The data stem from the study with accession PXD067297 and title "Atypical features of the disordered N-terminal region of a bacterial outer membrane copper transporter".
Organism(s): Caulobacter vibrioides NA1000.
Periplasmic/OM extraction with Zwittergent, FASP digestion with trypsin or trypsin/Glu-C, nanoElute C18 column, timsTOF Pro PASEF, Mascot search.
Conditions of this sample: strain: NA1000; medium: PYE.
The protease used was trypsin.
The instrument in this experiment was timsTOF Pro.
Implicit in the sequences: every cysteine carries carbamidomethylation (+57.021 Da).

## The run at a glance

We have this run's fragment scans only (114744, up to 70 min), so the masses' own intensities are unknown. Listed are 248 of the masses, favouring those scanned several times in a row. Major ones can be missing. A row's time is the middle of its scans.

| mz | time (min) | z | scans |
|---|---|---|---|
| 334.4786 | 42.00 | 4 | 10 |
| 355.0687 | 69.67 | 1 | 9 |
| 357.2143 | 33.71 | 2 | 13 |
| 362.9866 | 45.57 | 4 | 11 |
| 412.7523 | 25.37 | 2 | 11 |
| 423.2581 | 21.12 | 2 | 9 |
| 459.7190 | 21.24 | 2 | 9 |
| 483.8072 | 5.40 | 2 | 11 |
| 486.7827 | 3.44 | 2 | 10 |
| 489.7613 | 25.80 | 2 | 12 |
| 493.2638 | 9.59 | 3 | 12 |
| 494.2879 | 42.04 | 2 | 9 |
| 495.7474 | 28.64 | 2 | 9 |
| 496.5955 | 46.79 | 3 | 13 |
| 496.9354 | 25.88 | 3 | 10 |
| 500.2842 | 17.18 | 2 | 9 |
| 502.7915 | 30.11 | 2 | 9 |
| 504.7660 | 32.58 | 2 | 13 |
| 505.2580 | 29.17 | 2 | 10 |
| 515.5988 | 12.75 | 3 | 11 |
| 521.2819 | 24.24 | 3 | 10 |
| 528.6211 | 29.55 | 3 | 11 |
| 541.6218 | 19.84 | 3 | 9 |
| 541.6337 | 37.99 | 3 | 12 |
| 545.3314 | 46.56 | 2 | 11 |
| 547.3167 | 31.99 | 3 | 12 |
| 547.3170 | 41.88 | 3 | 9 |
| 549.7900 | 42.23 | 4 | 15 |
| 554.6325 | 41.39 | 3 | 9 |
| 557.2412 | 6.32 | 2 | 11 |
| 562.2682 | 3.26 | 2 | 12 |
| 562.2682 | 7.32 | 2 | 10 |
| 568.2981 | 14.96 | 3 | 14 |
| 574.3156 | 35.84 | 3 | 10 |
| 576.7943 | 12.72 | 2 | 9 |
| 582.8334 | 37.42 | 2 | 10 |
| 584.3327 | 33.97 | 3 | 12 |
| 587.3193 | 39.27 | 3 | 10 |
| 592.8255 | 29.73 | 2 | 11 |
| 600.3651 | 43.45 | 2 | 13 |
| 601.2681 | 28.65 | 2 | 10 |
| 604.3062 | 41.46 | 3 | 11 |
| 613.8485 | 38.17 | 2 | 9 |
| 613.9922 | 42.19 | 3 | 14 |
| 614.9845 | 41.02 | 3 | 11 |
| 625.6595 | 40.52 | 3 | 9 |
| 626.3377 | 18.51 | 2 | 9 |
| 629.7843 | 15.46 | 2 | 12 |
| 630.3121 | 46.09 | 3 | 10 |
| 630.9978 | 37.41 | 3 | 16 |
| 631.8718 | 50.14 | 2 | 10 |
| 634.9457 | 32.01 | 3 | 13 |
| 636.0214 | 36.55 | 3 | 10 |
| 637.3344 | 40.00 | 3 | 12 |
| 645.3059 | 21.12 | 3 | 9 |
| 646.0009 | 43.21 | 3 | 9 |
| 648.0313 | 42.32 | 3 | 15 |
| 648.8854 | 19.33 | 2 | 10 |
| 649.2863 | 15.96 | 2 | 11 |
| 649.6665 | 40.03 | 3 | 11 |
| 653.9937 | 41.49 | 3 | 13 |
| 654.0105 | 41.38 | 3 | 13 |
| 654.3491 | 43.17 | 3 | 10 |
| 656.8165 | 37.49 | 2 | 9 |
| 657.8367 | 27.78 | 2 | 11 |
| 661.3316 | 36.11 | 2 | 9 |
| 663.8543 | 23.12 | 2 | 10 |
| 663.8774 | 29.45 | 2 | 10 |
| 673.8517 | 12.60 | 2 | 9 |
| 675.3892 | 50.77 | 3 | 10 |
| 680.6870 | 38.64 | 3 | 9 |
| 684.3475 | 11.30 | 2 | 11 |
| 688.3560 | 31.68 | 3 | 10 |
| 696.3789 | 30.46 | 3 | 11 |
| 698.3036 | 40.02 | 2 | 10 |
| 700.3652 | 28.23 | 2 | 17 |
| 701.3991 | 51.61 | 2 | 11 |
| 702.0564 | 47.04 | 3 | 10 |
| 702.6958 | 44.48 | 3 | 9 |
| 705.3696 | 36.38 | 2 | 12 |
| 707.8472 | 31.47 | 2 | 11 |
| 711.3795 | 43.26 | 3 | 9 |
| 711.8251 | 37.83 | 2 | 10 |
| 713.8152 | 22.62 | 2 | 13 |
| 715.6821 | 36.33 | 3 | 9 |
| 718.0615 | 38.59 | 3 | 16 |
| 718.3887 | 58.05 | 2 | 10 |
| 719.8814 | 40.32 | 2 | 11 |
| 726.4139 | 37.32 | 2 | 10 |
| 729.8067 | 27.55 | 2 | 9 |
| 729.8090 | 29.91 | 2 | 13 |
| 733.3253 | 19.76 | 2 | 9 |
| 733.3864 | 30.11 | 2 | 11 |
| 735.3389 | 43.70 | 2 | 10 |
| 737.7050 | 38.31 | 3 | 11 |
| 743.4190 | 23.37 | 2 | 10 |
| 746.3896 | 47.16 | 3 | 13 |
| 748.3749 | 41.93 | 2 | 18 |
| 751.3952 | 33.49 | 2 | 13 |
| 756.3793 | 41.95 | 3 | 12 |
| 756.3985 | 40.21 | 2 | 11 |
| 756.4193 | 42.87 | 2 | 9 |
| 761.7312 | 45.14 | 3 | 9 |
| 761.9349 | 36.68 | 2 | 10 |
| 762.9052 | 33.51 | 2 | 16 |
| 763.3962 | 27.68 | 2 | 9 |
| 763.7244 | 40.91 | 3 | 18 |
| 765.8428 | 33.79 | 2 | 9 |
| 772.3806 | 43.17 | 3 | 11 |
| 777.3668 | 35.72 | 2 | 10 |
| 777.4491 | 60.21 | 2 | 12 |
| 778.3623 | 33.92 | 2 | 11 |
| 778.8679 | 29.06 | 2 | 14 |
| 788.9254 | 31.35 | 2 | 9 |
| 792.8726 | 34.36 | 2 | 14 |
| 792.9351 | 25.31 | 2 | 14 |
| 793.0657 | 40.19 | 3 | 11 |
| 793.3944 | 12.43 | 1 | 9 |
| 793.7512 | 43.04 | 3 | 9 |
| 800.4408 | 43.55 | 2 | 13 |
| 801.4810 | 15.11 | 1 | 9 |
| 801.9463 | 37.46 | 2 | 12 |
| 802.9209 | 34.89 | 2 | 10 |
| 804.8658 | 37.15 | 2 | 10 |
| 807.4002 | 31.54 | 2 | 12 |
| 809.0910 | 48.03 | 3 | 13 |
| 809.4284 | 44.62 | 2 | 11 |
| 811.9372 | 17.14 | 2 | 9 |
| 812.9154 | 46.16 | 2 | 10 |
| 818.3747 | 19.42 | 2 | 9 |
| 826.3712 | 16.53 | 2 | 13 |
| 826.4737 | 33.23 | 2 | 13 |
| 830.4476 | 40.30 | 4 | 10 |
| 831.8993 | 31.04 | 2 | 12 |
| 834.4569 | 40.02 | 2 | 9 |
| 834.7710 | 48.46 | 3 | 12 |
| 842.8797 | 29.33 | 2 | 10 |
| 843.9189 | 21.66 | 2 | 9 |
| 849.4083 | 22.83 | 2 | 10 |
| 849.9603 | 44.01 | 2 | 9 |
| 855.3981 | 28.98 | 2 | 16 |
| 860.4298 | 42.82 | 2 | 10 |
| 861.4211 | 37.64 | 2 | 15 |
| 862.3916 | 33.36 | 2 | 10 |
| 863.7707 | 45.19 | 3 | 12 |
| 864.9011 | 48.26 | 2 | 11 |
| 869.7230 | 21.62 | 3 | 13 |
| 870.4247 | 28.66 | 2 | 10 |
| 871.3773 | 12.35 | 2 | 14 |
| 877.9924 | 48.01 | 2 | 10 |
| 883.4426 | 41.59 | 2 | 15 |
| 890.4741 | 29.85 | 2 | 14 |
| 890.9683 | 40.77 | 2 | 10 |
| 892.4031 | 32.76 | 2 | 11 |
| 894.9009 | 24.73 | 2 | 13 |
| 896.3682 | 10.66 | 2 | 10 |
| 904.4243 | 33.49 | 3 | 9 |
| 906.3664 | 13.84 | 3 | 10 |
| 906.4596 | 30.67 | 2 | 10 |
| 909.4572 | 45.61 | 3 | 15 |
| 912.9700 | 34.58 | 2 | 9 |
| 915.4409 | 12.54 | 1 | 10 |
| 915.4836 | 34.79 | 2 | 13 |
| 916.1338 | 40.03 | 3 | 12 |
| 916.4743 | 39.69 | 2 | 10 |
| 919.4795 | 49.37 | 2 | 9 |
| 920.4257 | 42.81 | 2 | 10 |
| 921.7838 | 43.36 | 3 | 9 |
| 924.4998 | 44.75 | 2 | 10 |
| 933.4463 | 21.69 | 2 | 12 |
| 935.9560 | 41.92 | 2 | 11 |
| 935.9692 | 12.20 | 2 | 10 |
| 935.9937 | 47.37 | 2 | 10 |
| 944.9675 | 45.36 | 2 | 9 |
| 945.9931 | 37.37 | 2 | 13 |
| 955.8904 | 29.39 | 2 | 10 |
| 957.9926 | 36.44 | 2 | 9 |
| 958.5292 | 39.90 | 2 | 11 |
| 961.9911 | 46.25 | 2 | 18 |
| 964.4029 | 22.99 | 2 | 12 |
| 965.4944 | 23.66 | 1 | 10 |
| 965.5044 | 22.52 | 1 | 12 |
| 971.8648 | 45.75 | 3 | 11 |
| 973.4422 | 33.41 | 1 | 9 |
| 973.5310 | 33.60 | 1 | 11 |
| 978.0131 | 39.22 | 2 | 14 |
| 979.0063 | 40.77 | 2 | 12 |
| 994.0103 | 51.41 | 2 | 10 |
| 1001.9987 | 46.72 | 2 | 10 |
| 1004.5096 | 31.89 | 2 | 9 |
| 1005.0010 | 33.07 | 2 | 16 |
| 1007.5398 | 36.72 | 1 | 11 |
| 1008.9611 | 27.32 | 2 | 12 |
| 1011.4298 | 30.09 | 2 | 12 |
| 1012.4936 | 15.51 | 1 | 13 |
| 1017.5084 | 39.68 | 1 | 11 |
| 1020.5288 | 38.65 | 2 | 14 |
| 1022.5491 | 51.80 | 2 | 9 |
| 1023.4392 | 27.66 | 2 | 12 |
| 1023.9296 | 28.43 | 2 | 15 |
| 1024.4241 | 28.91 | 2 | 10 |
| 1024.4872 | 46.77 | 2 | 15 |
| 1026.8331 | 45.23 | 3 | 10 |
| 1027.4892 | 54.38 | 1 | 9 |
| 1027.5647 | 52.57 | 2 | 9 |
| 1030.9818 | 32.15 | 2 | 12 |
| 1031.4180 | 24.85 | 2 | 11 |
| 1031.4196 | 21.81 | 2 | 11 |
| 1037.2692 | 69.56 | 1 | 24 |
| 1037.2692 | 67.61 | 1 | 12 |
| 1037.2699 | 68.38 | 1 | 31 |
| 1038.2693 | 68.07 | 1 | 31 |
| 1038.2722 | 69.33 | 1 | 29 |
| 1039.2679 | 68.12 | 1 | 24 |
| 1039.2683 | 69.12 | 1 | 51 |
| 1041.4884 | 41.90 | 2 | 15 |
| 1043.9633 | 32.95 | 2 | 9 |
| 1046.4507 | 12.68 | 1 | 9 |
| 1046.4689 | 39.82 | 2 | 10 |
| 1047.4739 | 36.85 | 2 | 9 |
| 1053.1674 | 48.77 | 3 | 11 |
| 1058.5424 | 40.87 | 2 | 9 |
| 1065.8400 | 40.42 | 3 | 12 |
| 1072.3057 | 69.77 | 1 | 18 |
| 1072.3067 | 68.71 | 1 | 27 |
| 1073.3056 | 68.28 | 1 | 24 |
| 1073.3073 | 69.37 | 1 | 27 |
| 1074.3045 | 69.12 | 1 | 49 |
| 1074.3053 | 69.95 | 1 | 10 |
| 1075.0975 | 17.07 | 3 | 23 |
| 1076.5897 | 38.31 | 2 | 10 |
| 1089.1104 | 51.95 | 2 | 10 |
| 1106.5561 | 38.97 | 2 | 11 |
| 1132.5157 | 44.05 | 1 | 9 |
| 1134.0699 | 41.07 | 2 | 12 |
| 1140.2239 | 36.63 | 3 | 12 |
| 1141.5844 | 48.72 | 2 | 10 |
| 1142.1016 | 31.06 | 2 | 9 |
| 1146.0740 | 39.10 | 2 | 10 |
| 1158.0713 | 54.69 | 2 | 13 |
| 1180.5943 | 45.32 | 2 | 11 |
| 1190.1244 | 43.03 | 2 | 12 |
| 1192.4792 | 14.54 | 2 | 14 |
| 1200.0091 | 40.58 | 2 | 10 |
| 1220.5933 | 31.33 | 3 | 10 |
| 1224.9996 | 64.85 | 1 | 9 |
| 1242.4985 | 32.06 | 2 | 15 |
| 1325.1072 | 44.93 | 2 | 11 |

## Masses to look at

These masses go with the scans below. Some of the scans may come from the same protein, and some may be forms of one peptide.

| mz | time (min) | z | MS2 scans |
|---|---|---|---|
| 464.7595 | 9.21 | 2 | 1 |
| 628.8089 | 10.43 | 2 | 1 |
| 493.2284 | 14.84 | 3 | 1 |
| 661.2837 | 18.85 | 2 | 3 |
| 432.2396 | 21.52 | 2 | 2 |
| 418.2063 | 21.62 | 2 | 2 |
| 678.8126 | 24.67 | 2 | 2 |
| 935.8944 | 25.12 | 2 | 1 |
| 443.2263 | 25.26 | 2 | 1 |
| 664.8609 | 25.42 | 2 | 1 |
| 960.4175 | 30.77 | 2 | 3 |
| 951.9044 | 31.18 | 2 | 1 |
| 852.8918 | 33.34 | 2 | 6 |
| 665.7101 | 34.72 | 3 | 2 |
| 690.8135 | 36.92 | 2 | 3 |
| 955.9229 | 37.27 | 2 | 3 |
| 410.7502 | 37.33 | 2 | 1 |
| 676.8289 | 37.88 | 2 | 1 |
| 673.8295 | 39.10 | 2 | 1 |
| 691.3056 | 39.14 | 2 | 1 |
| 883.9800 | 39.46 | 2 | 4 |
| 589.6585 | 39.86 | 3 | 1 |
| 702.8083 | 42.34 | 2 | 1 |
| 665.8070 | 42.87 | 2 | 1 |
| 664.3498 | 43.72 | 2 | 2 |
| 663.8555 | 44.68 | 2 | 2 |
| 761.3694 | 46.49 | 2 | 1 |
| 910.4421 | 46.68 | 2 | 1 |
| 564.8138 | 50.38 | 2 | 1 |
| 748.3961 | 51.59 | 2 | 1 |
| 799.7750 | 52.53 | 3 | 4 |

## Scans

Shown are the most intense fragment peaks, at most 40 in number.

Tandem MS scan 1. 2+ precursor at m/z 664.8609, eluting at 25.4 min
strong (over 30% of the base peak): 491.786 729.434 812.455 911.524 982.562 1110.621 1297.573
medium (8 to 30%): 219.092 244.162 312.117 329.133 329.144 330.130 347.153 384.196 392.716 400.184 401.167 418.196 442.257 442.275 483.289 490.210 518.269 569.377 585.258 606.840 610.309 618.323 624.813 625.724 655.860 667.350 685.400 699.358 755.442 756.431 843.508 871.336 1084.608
Interpreted peaks:
| m/z | ion |
|---|---|
| 347.153 | y3+ |
| 418.196 | y4+ |
| 569.377 | b5+ |
| 755.442 | b7+ |
| 812.455 | b8+ |
| 911.524 | b9+ |
| 982.562 | b10+ |
| 491.786 | b10++ |
| 1110.621 | b11+ |
| 329.144 | y3-H2O+ |
| 330.130 | y3-NH3+ |
| 400.184 | y4-H2O+ |
| 401.167 | y4-NH3+ |
| 655.860 | p-H2O++ |
Leading candidate: VVTRIDAGVAQEA
Estimated confidence: confident

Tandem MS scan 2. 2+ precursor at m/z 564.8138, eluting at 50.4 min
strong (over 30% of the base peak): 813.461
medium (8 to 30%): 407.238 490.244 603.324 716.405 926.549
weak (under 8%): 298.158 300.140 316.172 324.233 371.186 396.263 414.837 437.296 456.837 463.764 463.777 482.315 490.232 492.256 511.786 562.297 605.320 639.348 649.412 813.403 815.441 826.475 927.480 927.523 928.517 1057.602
Interpreted peaks:
| m/z | ion |
|---|---|
| 490.244 | y3+ |
| 603.324 | y4+ |
| 716.405 | y5+ |
| 813.461 | y6+ |
| 407.238 | y6++ |
| 926.549 | y7+ |
| 463.777 | y7++ |
| 1057.602 | y8+ |
| 316.172 | b3+ |
| 298.158 | b3-H2O+ |
Leading candidate: AMLPLLWER
Estimated confidence: confident

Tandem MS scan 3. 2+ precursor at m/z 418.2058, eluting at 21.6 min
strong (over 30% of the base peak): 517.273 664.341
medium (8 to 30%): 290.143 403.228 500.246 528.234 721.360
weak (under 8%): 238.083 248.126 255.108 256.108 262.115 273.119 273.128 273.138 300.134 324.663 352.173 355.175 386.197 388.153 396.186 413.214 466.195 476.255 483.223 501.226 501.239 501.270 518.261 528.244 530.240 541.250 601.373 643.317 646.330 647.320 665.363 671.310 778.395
Interpreted peaks:
| m/z | ion |
|---|---|
| 290.143 | y2+ |
| 403.228 | y3+ |
| 517.273 | y4+ |
| 664.341 | y5+ |
| 721.360 | y6+ |
| 778.395 | y7+ |
| 273.119 | y2-NH3+ |
| 386.197 | y3-NH3+ |
| 500.246 | y4-NH3+ |
| 646.330 | y5-H2O+ |
| 647.320 | y5-NH3+ |
Leading candidate: GGGFNLDR
Estimated confidence: confident

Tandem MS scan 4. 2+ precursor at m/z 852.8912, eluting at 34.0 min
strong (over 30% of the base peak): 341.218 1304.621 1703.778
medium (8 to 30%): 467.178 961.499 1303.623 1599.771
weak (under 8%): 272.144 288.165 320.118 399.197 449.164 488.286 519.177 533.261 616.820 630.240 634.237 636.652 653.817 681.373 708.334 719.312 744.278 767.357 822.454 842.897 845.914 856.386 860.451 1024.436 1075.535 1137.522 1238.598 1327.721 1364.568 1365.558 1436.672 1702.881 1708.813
Interpreted peaks:
| m/z | ion |
|---|---|
| 341.218 | y3+ |
| 488.286 | y4+ |
| 860.451 | y8+ |
| 961.499 | y9+ |
| 1075.535 | y10+ |
| 1238.598 | y11+ |
| 467.178 | b4+ |
| 630.240 | b5+ |
| 744.278 | b6+ |
| 1364.568 | b12+ |
| 1436.672 | y13-H2O+ |
| 449.164 | b4-H2O+ |
Leading candidate: YSSEYNTGSDLFPPK
Estimated confidence: fairly confident

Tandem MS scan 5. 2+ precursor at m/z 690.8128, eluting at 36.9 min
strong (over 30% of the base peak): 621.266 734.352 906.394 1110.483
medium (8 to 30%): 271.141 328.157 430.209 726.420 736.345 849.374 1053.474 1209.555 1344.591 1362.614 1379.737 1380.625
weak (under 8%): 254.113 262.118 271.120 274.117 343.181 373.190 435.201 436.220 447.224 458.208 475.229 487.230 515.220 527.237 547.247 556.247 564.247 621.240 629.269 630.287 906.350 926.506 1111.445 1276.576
Interpreted peaks:
| m/z | ion |
|---|---|
| 435.201 | y3+ |
| 564.247 | y4+ |
| 621.266 | y5+ |
| 734.352 | y6+ |
| 849.374 | y7+ |
| 906.394 | y8+ |
| 1053.474 | y9+ |
| 527.237 | y9++ |
| 1110.483 | y10+ |
| 1209.555 | y11+ |
| 271.141 | b3+ |
| 328.157 | b4+ |
| 475.229 | b5+ |
| 254.113 | b3-NH3+ |
| 458.208 | b5-NH3+ |
| 515.220 | b6-NH3+ |
| 629.269 | b7-H2O+ |
| 1380.625 | p+ |
| 262.118 | internal GFG |
Leading candidate: NGVGFGDLGEMER
Estimated confidence: confident

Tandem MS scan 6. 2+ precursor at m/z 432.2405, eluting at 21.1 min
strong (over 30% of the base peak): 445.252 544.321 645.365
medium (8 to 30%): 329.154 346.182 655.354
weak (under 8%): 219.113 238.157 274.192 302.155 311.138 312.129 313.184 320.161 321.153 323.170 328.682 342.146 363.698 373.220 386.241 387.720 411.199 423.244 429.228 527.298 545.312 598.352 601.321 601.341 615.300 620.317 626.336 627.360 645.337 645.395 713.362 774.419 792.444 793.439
Interpreted peaks:
| m/z | ion |
|---|---|
| 346.182 | y3+ |
| 445.252 | y4+ |
| 544.321 | y5+ |
| 645.365 | y6+ |
| 792.444 | y7+ |
| 219.113 | b2+ |
| 320.161 | b3+ |
| 329.154 | y3-NH3+ |
| 527.298 | y5-NH3+ |
| 627.360 | y6-H2O+ |
| 774.419 | y7-H2O+ |
| 387.720 | y7-H2O++ |
| 302.155 | b3-H2O+ |
| 313.184 | internal VVN |
Leading candidate: AFTVVNGR
Estimated confidence: confident

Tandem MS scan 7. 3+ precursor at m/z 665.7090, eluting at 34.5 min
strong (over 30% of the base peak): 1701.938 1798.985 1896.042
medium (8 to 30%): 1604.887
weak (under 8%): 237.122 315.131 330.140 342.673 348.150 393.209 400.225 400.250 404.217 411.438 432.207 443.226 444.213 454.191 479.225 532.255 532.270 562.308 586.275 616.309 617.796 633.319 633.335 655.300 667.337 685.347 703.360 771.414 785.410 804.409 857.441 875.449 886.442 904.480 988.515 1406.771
Interpreted peaks:
| m/z | ion |
|---|---|
| 1406.771 | y13+ |
| 1604.887 | y15+ |
| 1701.938 | y16+ |
| 1798.985 | y17+ |
| 1896.042 | y18+ |
Leading candidate: VPPPPTPEQALALRPANAR
Estimated confidence: fairly confident

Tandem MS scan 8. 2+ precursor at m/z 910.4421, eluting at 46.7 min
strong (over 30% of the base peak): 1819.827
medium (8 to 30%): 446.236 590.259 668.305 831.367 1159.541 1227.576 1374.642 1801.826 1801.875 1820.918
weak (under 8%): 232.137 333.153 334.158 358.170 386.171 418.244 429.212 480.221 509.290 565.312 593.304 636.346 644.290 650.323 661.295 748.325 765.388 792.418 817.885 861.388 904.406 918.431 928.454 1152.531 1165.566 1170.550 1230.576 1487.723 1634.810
Interpreted peaks:
| m/z | ion |
|---|---|
| 232.137 | y2+ |
| 636.346 | y5+ |
| 765.388 | y6+ |
| 928.454 | y7+ |
| 1170.550 | y9+ |
| 1227.576 | y10+ |
| 1374.642 | y11+ |
| 1487.723 | y12+ |
| 1634.810 | y13+ |
| 333.153 | b3+ |
| 446.236 | b4+ |
| 593.304 | b5+ |
| 650.323 | b6+ |
| 1152.531 | y9-H2O+ |
| 429.212 | b4-NH3+ |
| 418.244 | a4+ |
| 565.312 | a5+ |
Leading candidate: ANFLFGNQYEQYLGR
Estimated confidence: confident
Probable second peptide in the scan: VGGGDGFASGLAYGFMEGK (2+), giving b7+ 590.259, b8+ 661.295, y6+ 668.305, b9+ 748.325, y7+ 831.367, b11+ 918.431, y11+ 1159.541, y12+ 1230.576

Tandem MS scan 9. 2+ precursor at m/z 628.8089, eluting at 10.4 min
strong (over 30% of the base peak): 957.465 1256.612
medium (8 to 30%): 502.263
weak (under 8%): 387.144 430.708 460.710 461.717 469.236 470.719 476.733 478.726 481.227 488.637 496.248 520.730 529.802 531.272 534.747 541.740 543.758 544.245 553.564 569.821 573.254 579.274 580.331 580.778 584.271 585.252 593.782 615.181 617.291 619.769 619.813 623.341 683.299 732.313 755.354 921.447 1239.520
Interpreted peaks:
| m/z | ion |
|---|---|
| 502.263 | y4+ |
| 617.291 | y5+ |
| 732.313 | y6+ |
| 430.708 | y7++ |
| 957.465 | y8+ |
| 543.758 | y9++ |
| 579.274 | y10++ |
| 755.354 | b7+ |
| 470.719 | y8-NH3++ |
| 534.747 | y9-H2O++ |
| 619.813 | p-H2O++ |
| 1256.612 | p+ |
Leading candidate: VAEPKDDPTER
Estimated confidence: confident

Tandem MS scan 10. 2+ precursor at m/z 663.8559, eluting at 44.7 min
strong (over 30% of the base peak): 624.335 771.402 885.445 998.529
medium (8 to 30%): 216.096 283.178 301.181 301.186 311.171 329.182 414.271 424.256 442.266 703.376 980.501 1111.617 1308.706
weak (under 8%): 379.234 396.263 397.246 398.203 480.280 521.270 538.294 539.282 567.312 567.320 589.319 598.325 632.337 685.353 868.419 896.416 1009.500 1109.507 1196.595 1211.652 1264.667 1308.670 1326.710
Interpreted peaks:
| m/z | ion |
|---|---|
| 480.280 | y4+ |
| 567.312 | y5+ |
| 624.335 | y6+ |
| 771.402 | y7+ |
| 885.445 | y8+ |
| 998.529 | y9+ |
| 1111.617 | y10+ |
| 216.096 | b3+ |
| 329.182 | b4+ |
| 442.266 | b5+ |
| 703.376 | b7+ |
| 868.419 | y8-NH3+ |
| 598.325 | y11-NH3++ |
| 311.171 | b4-H2O+ |
| 424.256 | b5-H2O+ |
| 538.294 | b6-H2O+ |
| 539.282 | b6-NH3+ |
| 301.186 | a4+ |
| 414.271 | a5+ |
| 1326.710 | p+ |
Leading candidate: GGTLLNFGSYGLK
Estimated confidence: confident

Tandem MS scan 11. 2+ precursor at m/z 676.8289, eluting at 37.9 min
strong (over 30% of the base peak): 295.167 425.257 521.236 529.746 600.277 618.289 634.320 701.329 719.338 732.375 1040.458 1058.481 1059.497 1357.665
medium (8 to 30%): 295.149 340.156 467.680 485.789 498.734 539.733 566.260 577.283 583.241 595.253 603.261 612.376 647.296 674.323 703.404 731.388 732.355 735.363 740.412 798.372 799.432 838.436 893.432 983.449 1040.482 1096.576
Interpreted peaks:
| m/z | ion |
|---|---|
| 295.167 | y2+ |
| 634.320 | y6+ |
| 735.363 | y7+ |
| 618.289 | b6+ |
| 719.338 | b7+ |
| 1058.481 | b11+ |
| 600.277 | b6-H2O+ |
| 701.329 | b7-H2O+ |
| 798.372 | b8-H2O+ |
| 983.449 | b10-H2O+ |
| 1040.482 | b11-H2O+ |
Leading candidate: APNTSFTPGQGLY
Estimated confidence: leaning

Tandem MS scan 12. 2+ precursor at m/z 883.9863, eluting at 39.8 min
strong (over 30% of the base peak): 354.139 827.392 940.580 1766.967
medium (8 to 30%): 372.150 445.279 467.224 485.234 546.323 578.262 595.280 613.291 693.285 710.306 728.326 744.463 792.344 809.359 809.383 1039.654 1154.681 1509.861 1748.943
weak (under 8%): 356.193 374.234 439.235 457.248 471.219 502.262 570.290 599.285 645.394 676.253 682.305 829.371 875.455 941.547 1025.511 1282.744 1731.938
Interpreted peaks:
| m/z | ion |
|---|---|
| 374.234 | y4+ |
| 445.279 | y5+ |
| 546.323 | y6+ |
| 645.394 | y7+ |
| 744.463 | y8+ |
| 940.580 | y10+ |
| 1039.654 | y11+ |
| 1154.681 | y12+ |
| 1282.744 | y13+ |
| 1509.861 | y15+ |
| 372.150 | b3+ |
| 485.234 | b4+ |
| 613.291 | b5+ |
| 728.326 | b6+ |
| 827.392 | b7+ |
| 354.139 | b3-H2O+ |
| 467.224 | b4-H2O+ |
| 595.280 | b5-H2O+ |
| 710.306 | b6-H2O+ |
| 809.383 | b7-H2O+ |
| 1766.967 | p+ |
| 356.193 | internal QNL |
| 471.219 | internal NLQD |
Leading candidate: EQNLQDVPVVVTAVGAK
Estimated confidence: confident

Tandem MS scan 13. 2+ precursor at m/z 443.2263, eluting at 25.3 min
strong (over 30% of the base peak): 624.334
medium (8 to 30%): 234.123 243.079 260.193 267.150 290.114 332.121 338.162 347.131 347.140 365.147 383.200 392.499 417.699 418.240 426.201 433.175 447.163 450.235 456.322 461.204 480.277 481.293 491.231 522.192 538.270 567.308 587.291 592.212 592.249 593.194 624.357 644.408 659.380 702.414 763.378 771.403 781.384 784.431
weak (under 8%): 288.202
Compared with scan 10, the neutral mass is about 441.26 Da lighter. The peaks in common include scan 10's y4+, y5+, y6+ and y7+.
Interpreted peaks:
| m/z | ion |
|---|---|
| 260.193 | y2+ |
| 480.277 | y4+ |
| 567.308 | y5+ |
| 624.334 | y6+ |
| 771.403 | y7+ |
| 234.123 | a2+ |
Leading candidate: NFGSYGLK
Estimated confidence: confident

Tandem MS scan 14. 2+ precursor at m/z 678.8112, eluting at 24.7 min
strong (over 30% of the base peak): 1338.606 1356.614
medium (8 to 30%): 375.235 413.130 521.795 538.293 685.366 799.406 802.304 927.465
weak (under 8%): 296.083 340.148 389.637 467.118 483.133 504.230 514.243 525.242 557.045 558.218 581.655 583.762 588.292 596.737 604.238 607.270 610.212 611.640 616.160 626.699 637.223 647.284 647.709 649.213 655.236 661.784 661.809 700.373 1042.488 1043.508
Interpreted peaks:
| m/z | ion |
|---|---|
| 375.235 | y3+ |
| 538.293 | y4+ |
| 685.366 | y5+ |
| 799.406 | y6+ |
| 927.465 | y7+ |
| 1042.488 | y8+ |
| 558.218 | b5+ |
| 413.130 | b4-NH3+ |
| 655.236 | b6-NH3+ |
| 802.304 | b7-NH3+ |
| 1356.614 | p+ |
Leading candidate: QDADQNFYTVR
Estimated confidence: confident

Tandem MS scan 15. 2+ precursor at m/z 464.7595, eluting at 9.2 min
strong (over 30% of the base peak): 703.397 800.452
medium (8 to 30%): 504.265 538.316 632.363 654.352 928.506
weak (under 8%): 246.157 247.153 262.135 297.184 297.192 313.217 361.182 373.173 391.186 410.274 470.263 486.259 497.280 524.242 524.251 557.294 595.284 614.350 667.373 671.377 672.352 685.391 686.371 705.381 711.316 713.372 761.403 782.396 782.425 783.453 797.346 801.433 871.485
Interpreted peaks:
| m/z | ion |
|---|---|
| 262.135 | y2+ |
| 391.186 | y3+ |
| 504.265 | y4+ |
| 632.363 | y5+ |
| 703.397 | y6+ |
| 800.452 | y7+ |
| 871.485 | y8+ |
| 667.373 | b7+ |
| 782.396 | b8+ |
| 373.173 | y3-H2O+ |
| 486.259 | y4-H2O+ |
| 614.350 | y5-H2O+ |
| 685.391 | y6-H2O+ |
| 686.371 | y6-NH3+ |
| 782.425 | y7-H2O+ |
| 928.506 | p+ |
| 297.192 | internal PAK |
| 410.274 | internal PAKI |
Leading candidate: GAPAKIEDK
Estimated confidence: confident

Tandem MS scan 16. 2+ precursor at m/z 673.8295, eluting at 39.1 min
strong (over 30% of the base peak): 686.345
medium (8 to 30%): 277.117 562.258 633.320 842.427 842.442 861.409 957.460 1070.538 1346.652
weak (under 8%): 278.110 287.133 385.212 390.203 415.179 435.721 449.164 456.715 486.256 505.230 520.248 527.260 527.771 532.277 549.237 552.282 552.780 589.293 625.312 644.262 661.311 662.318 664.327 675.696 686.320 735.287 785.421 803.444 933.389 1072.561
Interpreted peaks:
| m/z | ion |
|---|---|
| 589.293 | y5+ |
| 686.345 | y6+ |
| 785.421 | y7+ |
| 842.442 | y8+ |
| 957.460 | y9+ |
| 1070.538 | y10+ |
| 277.117 | b2+ |
| 390.203 | b3+ |
| 505.230 | b4+ |
| 562.258 | b5+ |
| 661.311 | b6+ |
| 527.260 | y10-NH3++ |
| 633.320 | a6+ |
| 1346.652 | p+ |
| 415.179 | internal EIDG |
Leading candidate: FEIDGVPDDIAR
Estimated confidence: confident

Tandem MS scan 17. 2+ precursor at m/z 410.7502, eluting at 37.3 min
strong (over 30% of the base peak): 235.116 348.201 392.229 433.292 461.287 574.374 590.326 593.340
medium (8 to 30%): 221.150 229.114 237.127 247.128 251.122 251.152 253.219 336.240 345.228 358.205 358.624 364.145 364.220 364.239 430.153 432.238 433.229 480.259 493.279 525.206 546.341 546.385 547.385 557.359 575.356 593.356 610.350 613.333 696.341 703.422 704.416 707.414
Interpreted peaks:
| m/z | ion |
|---|---|
| 247.128 | y2+ |
| 610.350 | y5+ |
| 707.414 | y6+ |
| 348.201 | b3+ |
| 461.287 | b4+ |
| 574.374 | b5+ |
| 703.422 | b6+ |
| 229.114 | y2-H2O+ |
| 433.292 | a4+ |
| 493.279 | internal HIIE |
| 590.326 | internal PHIIE |
Leading candidate: IPHIIEV
Estimated confidence: confident

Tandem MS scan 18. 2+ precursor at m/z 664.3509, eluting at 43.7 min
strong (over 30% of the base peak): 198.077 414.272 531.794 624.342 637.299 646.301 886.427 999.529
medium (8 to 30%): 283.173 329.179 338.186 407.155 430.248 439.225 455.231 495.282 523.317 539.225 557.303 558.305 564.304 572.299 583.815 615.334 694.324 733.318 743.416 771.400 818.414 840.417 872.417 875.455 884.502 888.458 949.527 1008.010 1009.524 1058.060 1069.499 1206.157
Relative to scan 10, the neutral mass is about 0.99 Da heavier. The peaks in common include scan 10's b4+, y6+ and y7+. Shifted by that mass: scan 10's y8+ to 886.427, y9+ to 999.529.
Interpreted peaks:
| m/z | ion |
|---|---|
| 624.342 | y6+ |
| 771.400 | y7+ |
| 886.427 | y8+ |
| 999.529 | y9+ |
| 329.179 | b4+ |
| 557.303 | b6+ |
| 407.155 | internal N[+0.9840]FGS |
Leading candidate: GGTLLN[+0.9840]FGSYGLK
Estimated confidence: tentative

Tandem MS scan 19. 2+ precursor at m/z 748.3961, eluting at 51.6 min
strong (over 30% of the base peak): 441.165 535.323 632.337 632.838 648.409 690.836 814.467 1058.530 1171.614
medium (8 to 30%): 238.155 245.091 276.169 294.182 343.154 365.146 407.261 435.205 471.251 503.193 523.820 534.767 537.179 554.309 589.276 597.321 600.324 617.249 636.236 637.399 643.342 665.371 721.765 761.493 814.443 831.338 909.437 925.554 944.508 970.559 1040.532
Interpreted peaks:
| m/z | ion |
|---|---|
| 294.182 | y2+ |
| 407.261 | y3+ |
| 535.323 | y5+ |
| 648.409 | y6+ |
| 761.493 | y7+ |
| 276.169 | y2-H2O+ |
| 632.337 | y11-H2O++ |
| 632.838 | y11-NH3++ |
| 441.165 | b4-NH3+ |
Leading candidate: VDQDNYIIGALFK
Estimated confidence: leaning

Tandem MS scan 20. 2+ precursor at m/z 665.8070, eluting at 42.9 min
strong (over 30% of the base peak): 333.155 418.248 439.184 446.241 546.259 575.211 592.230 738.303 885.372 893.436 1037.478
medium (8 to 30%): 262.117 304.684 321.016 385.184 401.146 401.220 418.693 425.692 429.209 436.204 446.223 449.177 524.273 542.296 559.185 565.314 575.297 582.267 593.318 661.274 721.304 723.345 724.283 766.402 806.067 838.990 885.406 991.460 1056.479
Relative to scan 8, this peptide measures about 489.27 Da lighter. Shared peaks include that scan's b3+, b4+ and b5+. Moved by the same mass: that scan's y7+ to 439.184 (y3+ here), y10+ to 738.303 (y6+ here), y11+ to 885.372 (y7+ here).
Interpreted peaks:
| m/z | ion |
|---|---|
| 439.184 | y3+ |
| 738.303 | y6+ |
| 885.372 | y7+ |
| 333.155 | b3+ |
| 446.241 | b4+ |
| 593.318 | b5+ |
| 429.209 | b4-NH3+ |
| 575.297 | b5-H2O+ |
| 1037.478 | b9-H2O+ |
| 418.248 | a4+ |
| 565.314 | a5+ |
| 262.117 | internal NF |
Leading candidate: ANFLFGNQYEQ
Estimated confidence: tentative

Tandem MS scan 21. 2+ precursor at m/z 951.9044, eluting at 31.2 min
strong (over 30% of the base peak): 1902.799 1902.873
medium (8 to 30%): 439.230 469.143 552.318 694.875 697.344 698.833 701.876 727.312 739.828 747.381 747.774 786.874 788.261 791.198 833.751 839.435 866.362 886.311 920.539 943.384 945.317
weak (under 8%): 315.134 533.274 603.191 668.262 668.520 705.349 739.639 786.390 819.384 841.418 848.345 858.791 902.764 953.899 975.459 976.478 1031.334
Interpreted peaks:
| m/z | ion |
|---|---|
| 439.230 | y3+ |
| 552.318 | y4+ |
| 839.435 | y7+ |
| 945.317 | b9-H2O+ |
| 943.384 | p-NH3++ |
| 1902.799 | p+ |
Leading candidate: TDN[-17.0265]GQDSDFTTADITYR
Estimated confidence: doubtful
Alternatives: TDNGQ[-17.0265]DSDFTTADITYR (doubtful)

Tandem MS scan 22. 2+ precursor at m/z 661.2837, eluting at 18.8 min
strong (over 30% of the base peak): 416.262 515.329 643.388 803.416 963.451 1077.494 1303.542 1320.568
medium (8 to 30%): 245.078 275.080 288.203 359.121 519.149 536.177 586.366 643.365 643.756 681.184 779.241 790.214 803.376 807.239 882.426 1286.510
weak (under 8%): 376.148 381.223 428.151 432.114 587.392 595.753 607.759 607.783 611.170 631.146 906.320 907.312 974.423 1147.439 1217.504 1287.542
Interpreted peaks:
| m/z | ion |
|---|---|
| 288.203 | y2+ |
| 416.262 | y3+ |
| 515.329 | y4+ |
| 586.366 | y5+ |
| 643.388 | y6+ |
| 803.416 | y7+ |
| 963.451 | y8+ |
| 1077.494 | y9+ |
| 245.078 | b2+ |
| 359.121 | b3+ |
| 519.149 | b4+ |
| 807.239 | b7+ |
| 1147.439 | b10+ |
| 790.214 | b7-NH3+ |
| 779.241 | a7+ |
| 275.080 | internal NC |
Leading candidate: DENCCGAVQIR
Estimated confidence: confident

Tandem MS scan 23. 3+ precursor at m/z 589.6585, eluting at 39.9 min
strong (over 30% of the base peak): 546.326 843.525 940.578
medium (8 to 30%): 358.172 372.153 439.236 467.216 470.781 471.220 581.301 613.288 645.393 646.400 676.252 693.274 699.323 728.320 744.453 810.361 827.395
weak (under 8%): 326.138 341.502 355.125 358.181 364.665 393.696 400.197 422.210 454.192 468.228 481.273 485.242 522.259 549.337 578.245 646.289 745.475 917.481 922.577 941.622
Same neutral mass as scan 12, in a different charge state and at about the same time. Shared peaks include scan 12's b4+, b5+, b6+, b7+, y6+, y7+, y8+ and y10+.
Interpreted peaks:
| m/z | ion |
|---|---|
| 546.326 | y6+ |
| 645.393 | y7+ |
| 744.453 | y8+ |
| 843.525 | y9+ |
| 940.578 | y10+ |
| 372.153 | b3+ |
| 485.242 | b4+ |
| 613.288 | b5+ |
| 728.320 | b6+ |
| 827.395 | b7+ |
| 922.577 | y10-H2O+ |
| 355.125 | b3-NH3+ |
| 467.216 | b4-H2O+ |
| 810.361 | b7-NH3+ |
| 471.220 | internal NLQD |
Leading candidate: EQNLQDVPVVVTAVGAK
Estimated confidence: confident

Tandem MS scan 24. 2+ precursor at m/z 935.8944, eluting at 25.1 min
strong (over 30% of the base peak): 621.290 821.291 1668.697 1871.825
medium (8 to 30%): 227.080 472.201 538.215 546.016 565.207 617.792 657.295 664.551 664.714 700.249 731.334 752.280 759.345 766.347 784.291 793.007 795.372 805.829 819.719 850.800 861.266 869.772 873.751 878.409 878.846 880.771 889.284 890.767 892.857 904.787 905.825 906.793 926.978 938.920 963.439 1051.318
Interpreted peaks:
| m/z | ion |
|---|---|
| 621.290 | y5+ |
| 1668.697 | y15+ |
| 657.295 | b7+ |
Leading candidate: AMPATGQCATCTPDDFK
Estimated confidence: tentative

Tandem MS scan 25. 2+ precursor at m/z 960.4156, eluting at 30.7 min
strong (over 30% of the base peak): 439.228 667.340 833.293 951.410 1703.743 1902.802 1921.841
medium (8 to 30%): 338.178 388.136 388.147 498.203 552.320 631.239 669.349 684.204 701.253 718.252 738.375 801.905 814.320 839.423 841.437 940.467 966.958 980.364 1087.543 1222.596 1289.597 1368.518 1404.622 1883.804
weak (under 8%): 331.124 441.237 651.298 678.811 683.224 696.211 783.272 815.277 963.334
Interpreted peaks:
| m/z | ion |
|---|---|
| 338.178 | y2+ |
| 439.228 | y3+ |
| 552.320 | y4+ |
| 667.340 | y5+ |
| 738.375 | y6+ |
| 839.423 | y7+ |
| 940.467 | y8+ |
| 1087.543 | y9+ |
| 1289.597 | y11+ |
| 1404.622 | y12+ |
| 1703.743 | y15+ |
| 331.124 | b3+ |
| 388.147 | b4+ |
| 631.239 | b6+ |
| 718.252 | b7+ |
| 833.293 | b8+ |
| 980.364 | b9+ |
| 1368.518 | b13+ |
| 498.203 | b5-H2O+ |
| 815.277 | b8-H2O+ |
| 963.334 | b9-NH3+ |
| 951.410 | p-H2O++ |
Leading candidate: TDNGQDSDFTTADITYR
Estimated confidence: confident

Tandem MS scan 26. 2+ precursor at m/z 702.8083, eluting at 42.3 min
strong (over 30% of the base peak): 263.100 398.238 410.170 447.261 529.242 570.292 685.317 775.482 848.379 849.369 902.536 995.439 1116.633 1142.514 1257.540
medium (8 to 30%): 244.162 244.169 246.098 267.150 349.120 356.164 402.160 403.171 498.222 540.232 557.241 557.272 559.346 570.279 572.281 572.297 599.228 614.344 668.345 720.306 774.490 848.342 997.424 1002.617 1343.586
Interpreted peaks:
| m/z | ion |
|---|---|
| 244.162 | y2+ |
| 398.238 | y4+ |
| 570.292 | y6+ |
| 685.317 | y7+ |
| 848.379 | y8+ |
| 995.439 | y9+ |
| 498.222 | y9++ |
| 1142.514 | y10+ |
| 1257.540 | y11+ |
| 263.100 | b2+ |
| 410.170 | b3+ |
| 557.241 | b4+ |
| 720.306 | b5+ |
| 529.242 | a4+ |
Leading candidate: FDFFYDGDGPPK
Estimated confidence: confident

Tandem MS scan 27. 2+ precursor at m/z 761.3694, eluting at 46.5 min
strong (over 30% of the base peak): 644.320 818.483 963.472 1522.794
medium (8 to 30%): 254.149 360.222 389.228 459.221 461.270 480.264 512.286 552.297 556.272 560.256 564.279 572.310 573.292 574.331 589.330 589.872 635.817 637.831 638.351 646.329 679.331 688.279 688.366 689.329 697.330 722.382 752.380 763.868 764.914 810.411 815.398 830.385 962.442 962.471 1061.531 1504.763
Interpreted peaks:
| m/z | ion |
|---|---|
| 480.264 | y4+ |
| 815.398 | y7+ |
| 962.471 | y8+ |
| 1061.531 | y9+ |
| 644.320 | y11++ |
| 697.330 | y6-NH3+ |
| 635.817 | y11-NH3++ |
| 679.331 | y12-NH3++ |
| 689.329 | b6-H2O+ |
| 752.380 | p-H2O++ |
Leading candidate: FSPEVFTYASFAR
Estimated confidence: fairly confident

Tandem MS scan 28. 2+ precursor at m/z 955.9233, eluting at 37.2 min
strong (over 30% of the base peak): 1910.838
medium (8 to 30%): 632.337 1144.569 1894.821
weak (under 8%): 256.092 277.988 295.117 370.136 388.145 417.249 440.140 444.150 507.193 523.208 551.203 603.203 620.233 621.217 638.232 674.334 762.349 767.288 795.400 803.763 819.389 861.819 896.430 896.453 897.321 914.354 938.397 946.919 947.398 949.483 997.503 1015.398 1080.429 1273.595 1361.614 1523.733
Interpreted peaks:
| m/z | ion |
|---|---|
| 417.249 | y3+ |
| 632.337 | y5+ |
| 795.400 | y6+ |
| 896.453 | y7+ |
| 997.503 | y8+ |
| 1144.569 | y9+ |
| 1273.595 | y10+ |
| 762.349 | y12++ |
| 819.389 | y13++ |
| 388.145 | b4+ |
| 551.203 | b5+ |
| 638.232 | b6+ |
| 767.288 | b7+ |
| 914.354 | b8+ |
| 1015.398 | b9+ |
| 256.092 | b3-H2O+ |
| 370.136 | b4-H2O+ |
| 620.233 | b6-H2O+ |
| 621.217 | b6-NH3+ |
| 897.321 | b8-NH3+ |
| 946.919 | p-H2O++ |
| 947.398 | p-NH3++ |
| 1910.838 | p+ |
Leading candidate: DGTNYSEFTTYSQELR
Estimated confidence: confident

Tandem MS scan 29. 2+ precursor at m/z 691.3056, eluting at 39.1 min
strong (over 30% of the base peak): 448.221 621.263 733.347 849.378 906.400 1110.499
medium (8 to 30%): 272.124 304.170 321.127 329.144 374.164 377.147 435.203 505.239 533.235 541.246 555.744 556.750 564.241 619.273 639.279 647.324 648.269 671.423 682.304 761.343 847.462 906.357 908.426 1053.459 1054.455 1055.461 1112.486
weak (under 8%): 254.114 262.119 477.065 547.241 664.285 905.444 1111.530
Compared with scan 5, the neutral mass is about 0.99 Da heavier. Shared peaks include scan 5's y3+, y4+, y5+, y7+, y8+, y9+ and y10+. Shifted by that mass: scan 5's b3+ to 272.124, b4+ to 329.144.
Interpreted peaks:
| m/z | ion |
|---|---|
| 435.203 | y3+ |
| 564.241 | y4+ |
| 621.263 | y5+ |
| 849.378 | y7+ |
| 906.400 | y8+ |
| 1053.459 | y9+ |
| 1110.499 | y10+ |
| 555.744 | y10++ |
| 272.124 | b3+ |
| 329.144 | b4+ |
| 533.235 | b6+ |
| 648.269 | b7+ |
| 761.343 | b8+ |
| 547.241 | y10-NH3++ |
| 254.114 | b3-H2O+ |
| 505.239 | a6+ |
| 733.347 | a8+ |
| 682.304 | p-H2O++ |
| 262.119 | internal GFG |
| 377.147 | internal GFGD |
| 1054.455 | y9+ iso1 |
Leading candidate: N[+0.9840]GVGFGDLGEMER
Estimated confidence: confident

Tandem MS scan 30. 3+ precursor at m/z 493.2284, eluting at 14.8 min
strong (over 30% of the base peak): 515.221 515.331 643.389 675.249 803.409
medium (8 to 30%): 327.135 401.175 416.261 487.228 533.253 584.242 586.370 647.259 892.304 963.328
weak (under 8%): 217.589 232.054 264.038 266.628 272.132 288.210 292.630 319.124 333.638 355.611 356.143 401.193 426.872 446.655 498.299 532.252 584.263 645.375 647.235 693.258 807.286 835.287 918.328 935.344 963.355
Relative to scan 22, the neutral mass is about 156.11 Da heavier. Shared peaks include that scan's y3+, y4+, y5+, y6+ and y7+. Shifted by that mass: scan 22's b3+ to 515.221 (b4+ here), b4+ to 675.249 (b5+ here), b7+ to 963.328 (b8+ here).
Interpreted peaks:
| m/z | ion |
|---|---|
| 416.261 | y3+ |
| 515.331 | y4+ |
| 586.370 | y5+ |
| 643.389 | y6+ |
| 803.409 | y7+ |
| 272.132 | b2+ |
| 401.175 | b3+ |
| 515.221 | b4+ |
| 675.249 | b5+ |
| 835.287 | b6+ |
| 892.304 | b7+ |
| 446.655 | b7++ |
| 963.328 | b8+ |
| 498.299 | y4-NH3+ |
| 647.259 | a5+ |
| 807.286 | a6+ |
| 935.344 | a8+ |
| 487.228 | p-H2O+++ |
Leading candidate: RDENCCGAVQIR
Estimated confidence: confident

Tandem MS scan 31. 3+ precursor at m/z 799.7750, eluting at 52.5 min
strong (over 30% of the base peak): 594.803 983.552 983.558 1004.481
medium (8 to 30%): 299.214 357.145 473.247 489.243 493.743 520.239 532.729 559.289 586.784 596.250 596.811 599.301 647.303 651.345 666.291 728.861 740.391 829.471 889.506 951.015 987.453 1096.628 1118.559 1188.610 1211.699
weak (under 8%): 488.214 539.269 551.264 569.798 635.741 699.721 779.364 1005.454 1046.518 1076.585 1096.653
Interpreted peaks:
| m/z | ion |
|---|---|
| 829.471 | y8+ |
| 983.552 | y10+ |
| 1096.628 | y11+ |
| 1004.481 | b10+ |
| 1188.610 | b12+ |
| 647.303 | b6-H2O+ |
| 987.453 | b10-NH3+ |
Leading candidate: QPIPNDPGNALALLPGSNLSLAPK
Estimated confidence: tentative

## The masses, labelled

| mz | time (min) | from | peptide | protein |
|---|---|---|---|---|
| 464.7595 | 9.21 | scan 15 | GAPAKIEDK | TonB-dependent receptor (A0A0H3CDA5) |
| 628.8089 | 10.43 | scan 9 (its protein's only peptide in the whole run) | VAEPKDDPTER | Phosphohydrolase, MutT/nudix family protein (A0A0H3CE93) (rests on one peptide) |
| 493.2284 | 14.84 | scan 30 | RDENCCGAVQIR | TonB-dependent receptor (A0A0H3CDA5) |
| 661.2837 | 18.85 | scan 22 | DENCCGAVQIR | TonB-dependent receptor (A0A0H3CDA5) |
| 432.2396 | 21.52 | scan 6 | AFTVVNGR | TonB-dependent receptor (A0A0H3CDA5) |
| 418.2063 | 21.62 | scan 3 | GGGFNLDR | TonB-dependent receptor (A0A0H3CDA5) |
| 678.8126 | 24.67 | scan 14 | QDADQNFYTVR | TonB-dependent receptor (A0A0H3CDA5) |
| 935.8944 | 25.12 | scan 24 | AMPATGQCATCTPDDFK (only a guess) | Cytochrome c5 (A0A0H3C914), if the peptide is right |
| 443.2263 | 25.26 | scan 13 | NFGSYGLK | rplP |
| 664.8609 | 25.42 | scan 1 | VVTRIDAGVAQEA | rplP |
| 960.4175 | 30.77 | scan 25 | TDNGQDSDFTTADITYR | TonB-dependent receptor (A0A0H3CDA5) |
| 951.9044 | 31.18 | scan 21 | TDN[-17.0265]GQDSDFTTADITYR (only a guess) | TonB-dependent receptor (A0A0H3CDA5), if the peptide is right |
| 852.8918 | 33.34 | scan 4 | YSSEYNTGSDLFPPK | TonB-dependent receptor (A0A0H3CDA5) |
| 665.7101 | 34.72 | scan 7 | VPPPPTPEQALALRPANAR | Cytochrome c5 (A0A0H3C914) |
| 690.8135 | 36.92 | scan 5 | NGVGFGDLGEMER | TonB-dependent receptor (A0A0H3CDA5) |
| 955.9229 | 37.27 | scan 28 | DGTNYSEFTTYSQELR | TonB-dependent receptor (A0A0H3CDA5) |
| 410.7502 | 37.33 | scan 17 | IPHIIEV | Glutathionylspermidine synthase family (A0A0H3CAN6) |
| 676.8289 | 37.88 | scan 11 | APNTSFTPGQGLY (uncertain) | TonB-dependent receptor (A0A0H3CDA5), if the peptide is right |
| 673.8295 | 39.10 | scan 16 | FEIDGVPDDIAR | rplP |
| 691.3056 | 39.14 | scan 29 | N[+0.9840]GVGFGDLGEMER | TonB-dependent receptor (A0A0H3CDA5) |
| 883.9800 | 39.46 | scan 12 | EQNLQDVPVVVTAVGAK | TonB-dependent receptor (A0A0H3CDA5) |
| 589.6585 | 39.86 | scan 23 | EQNLQDVPVVVTAVGAK | TonB-dependent receptor (A0A0H3CDA5) |
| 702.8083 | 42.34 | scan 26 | FDFFYDGDGPPK | Glutathionylspermidine synthase family (A0A0H3CAN6) |
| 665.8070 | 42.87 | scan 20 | ANFLFGNQYEQ (uncertain) | TonB-dependent receptor (A0A0H3CDA5), if the peptide is right |
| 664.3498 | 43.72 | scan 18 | GGTLLN[+0.9840]FGSYGLK (uncertain) | rplP, if the peptide is right |
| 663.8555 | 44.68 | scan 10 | GGTLLNFGSYGLK | rplP |
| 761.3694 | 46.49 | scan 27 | FSPEVFTYASFAR | TonB-dependent receptor (A0A0H3CDA5) |
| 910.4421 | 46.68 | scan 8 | ANFLFGNQYEQYLGR | TonB-dependent receptor (A0A0H3CDA5) |
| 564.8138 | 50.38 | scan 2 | AMLPLLWER | Glutathionylspermidine synthase family (A0A0H3CAN6) |
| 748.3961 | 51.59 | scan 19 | VDQDNYIIGALFK (uncertain) | Glutathionylspermidine synthase family (A0A0H3CAN6), if the peptide is right |
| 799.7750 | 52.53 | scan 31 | QPIPNDPGNALALLPGSNLSLAPK (uncertain) | TonB-dependent receptor (A0A0H3CDA5), if the peptide is right |

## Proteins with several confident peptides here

- Scans 1, 10, 13 and 16: 4 peptides of Large ribosomal subunit protein uL16 (rplP, B8H4E1). These scans cover residues 23-35, 104-115 and 131-143 of its 143 residues. Scan 18 may belong here too.
- Scans 2, 17 and 26: 3 peptides of Glutathionylspermidine synthase family (CCNA_02446, A0A0H3CAN6). These scans cover residues 102-113, 267-275 and 381-387 of its 387 residues. Scan 19 may belong here too.
- Scans 3, 4, 5, 6, 8, 12, 14, 15, 22, 23, 25, 27, 28, 29 and 30: 13 peptides of TonB-dependent receptor (CCNA_03444, A0A0H3CDA5). These scans cover residues 46-62, 125-137, 226-236, 258-269, 302-310, 336-352, 355-370, 395-409, 557-569, 573-580, 739-753 and 757-764 of its 837 residues. Scans 11, 20, 21 and 31 may belong here too.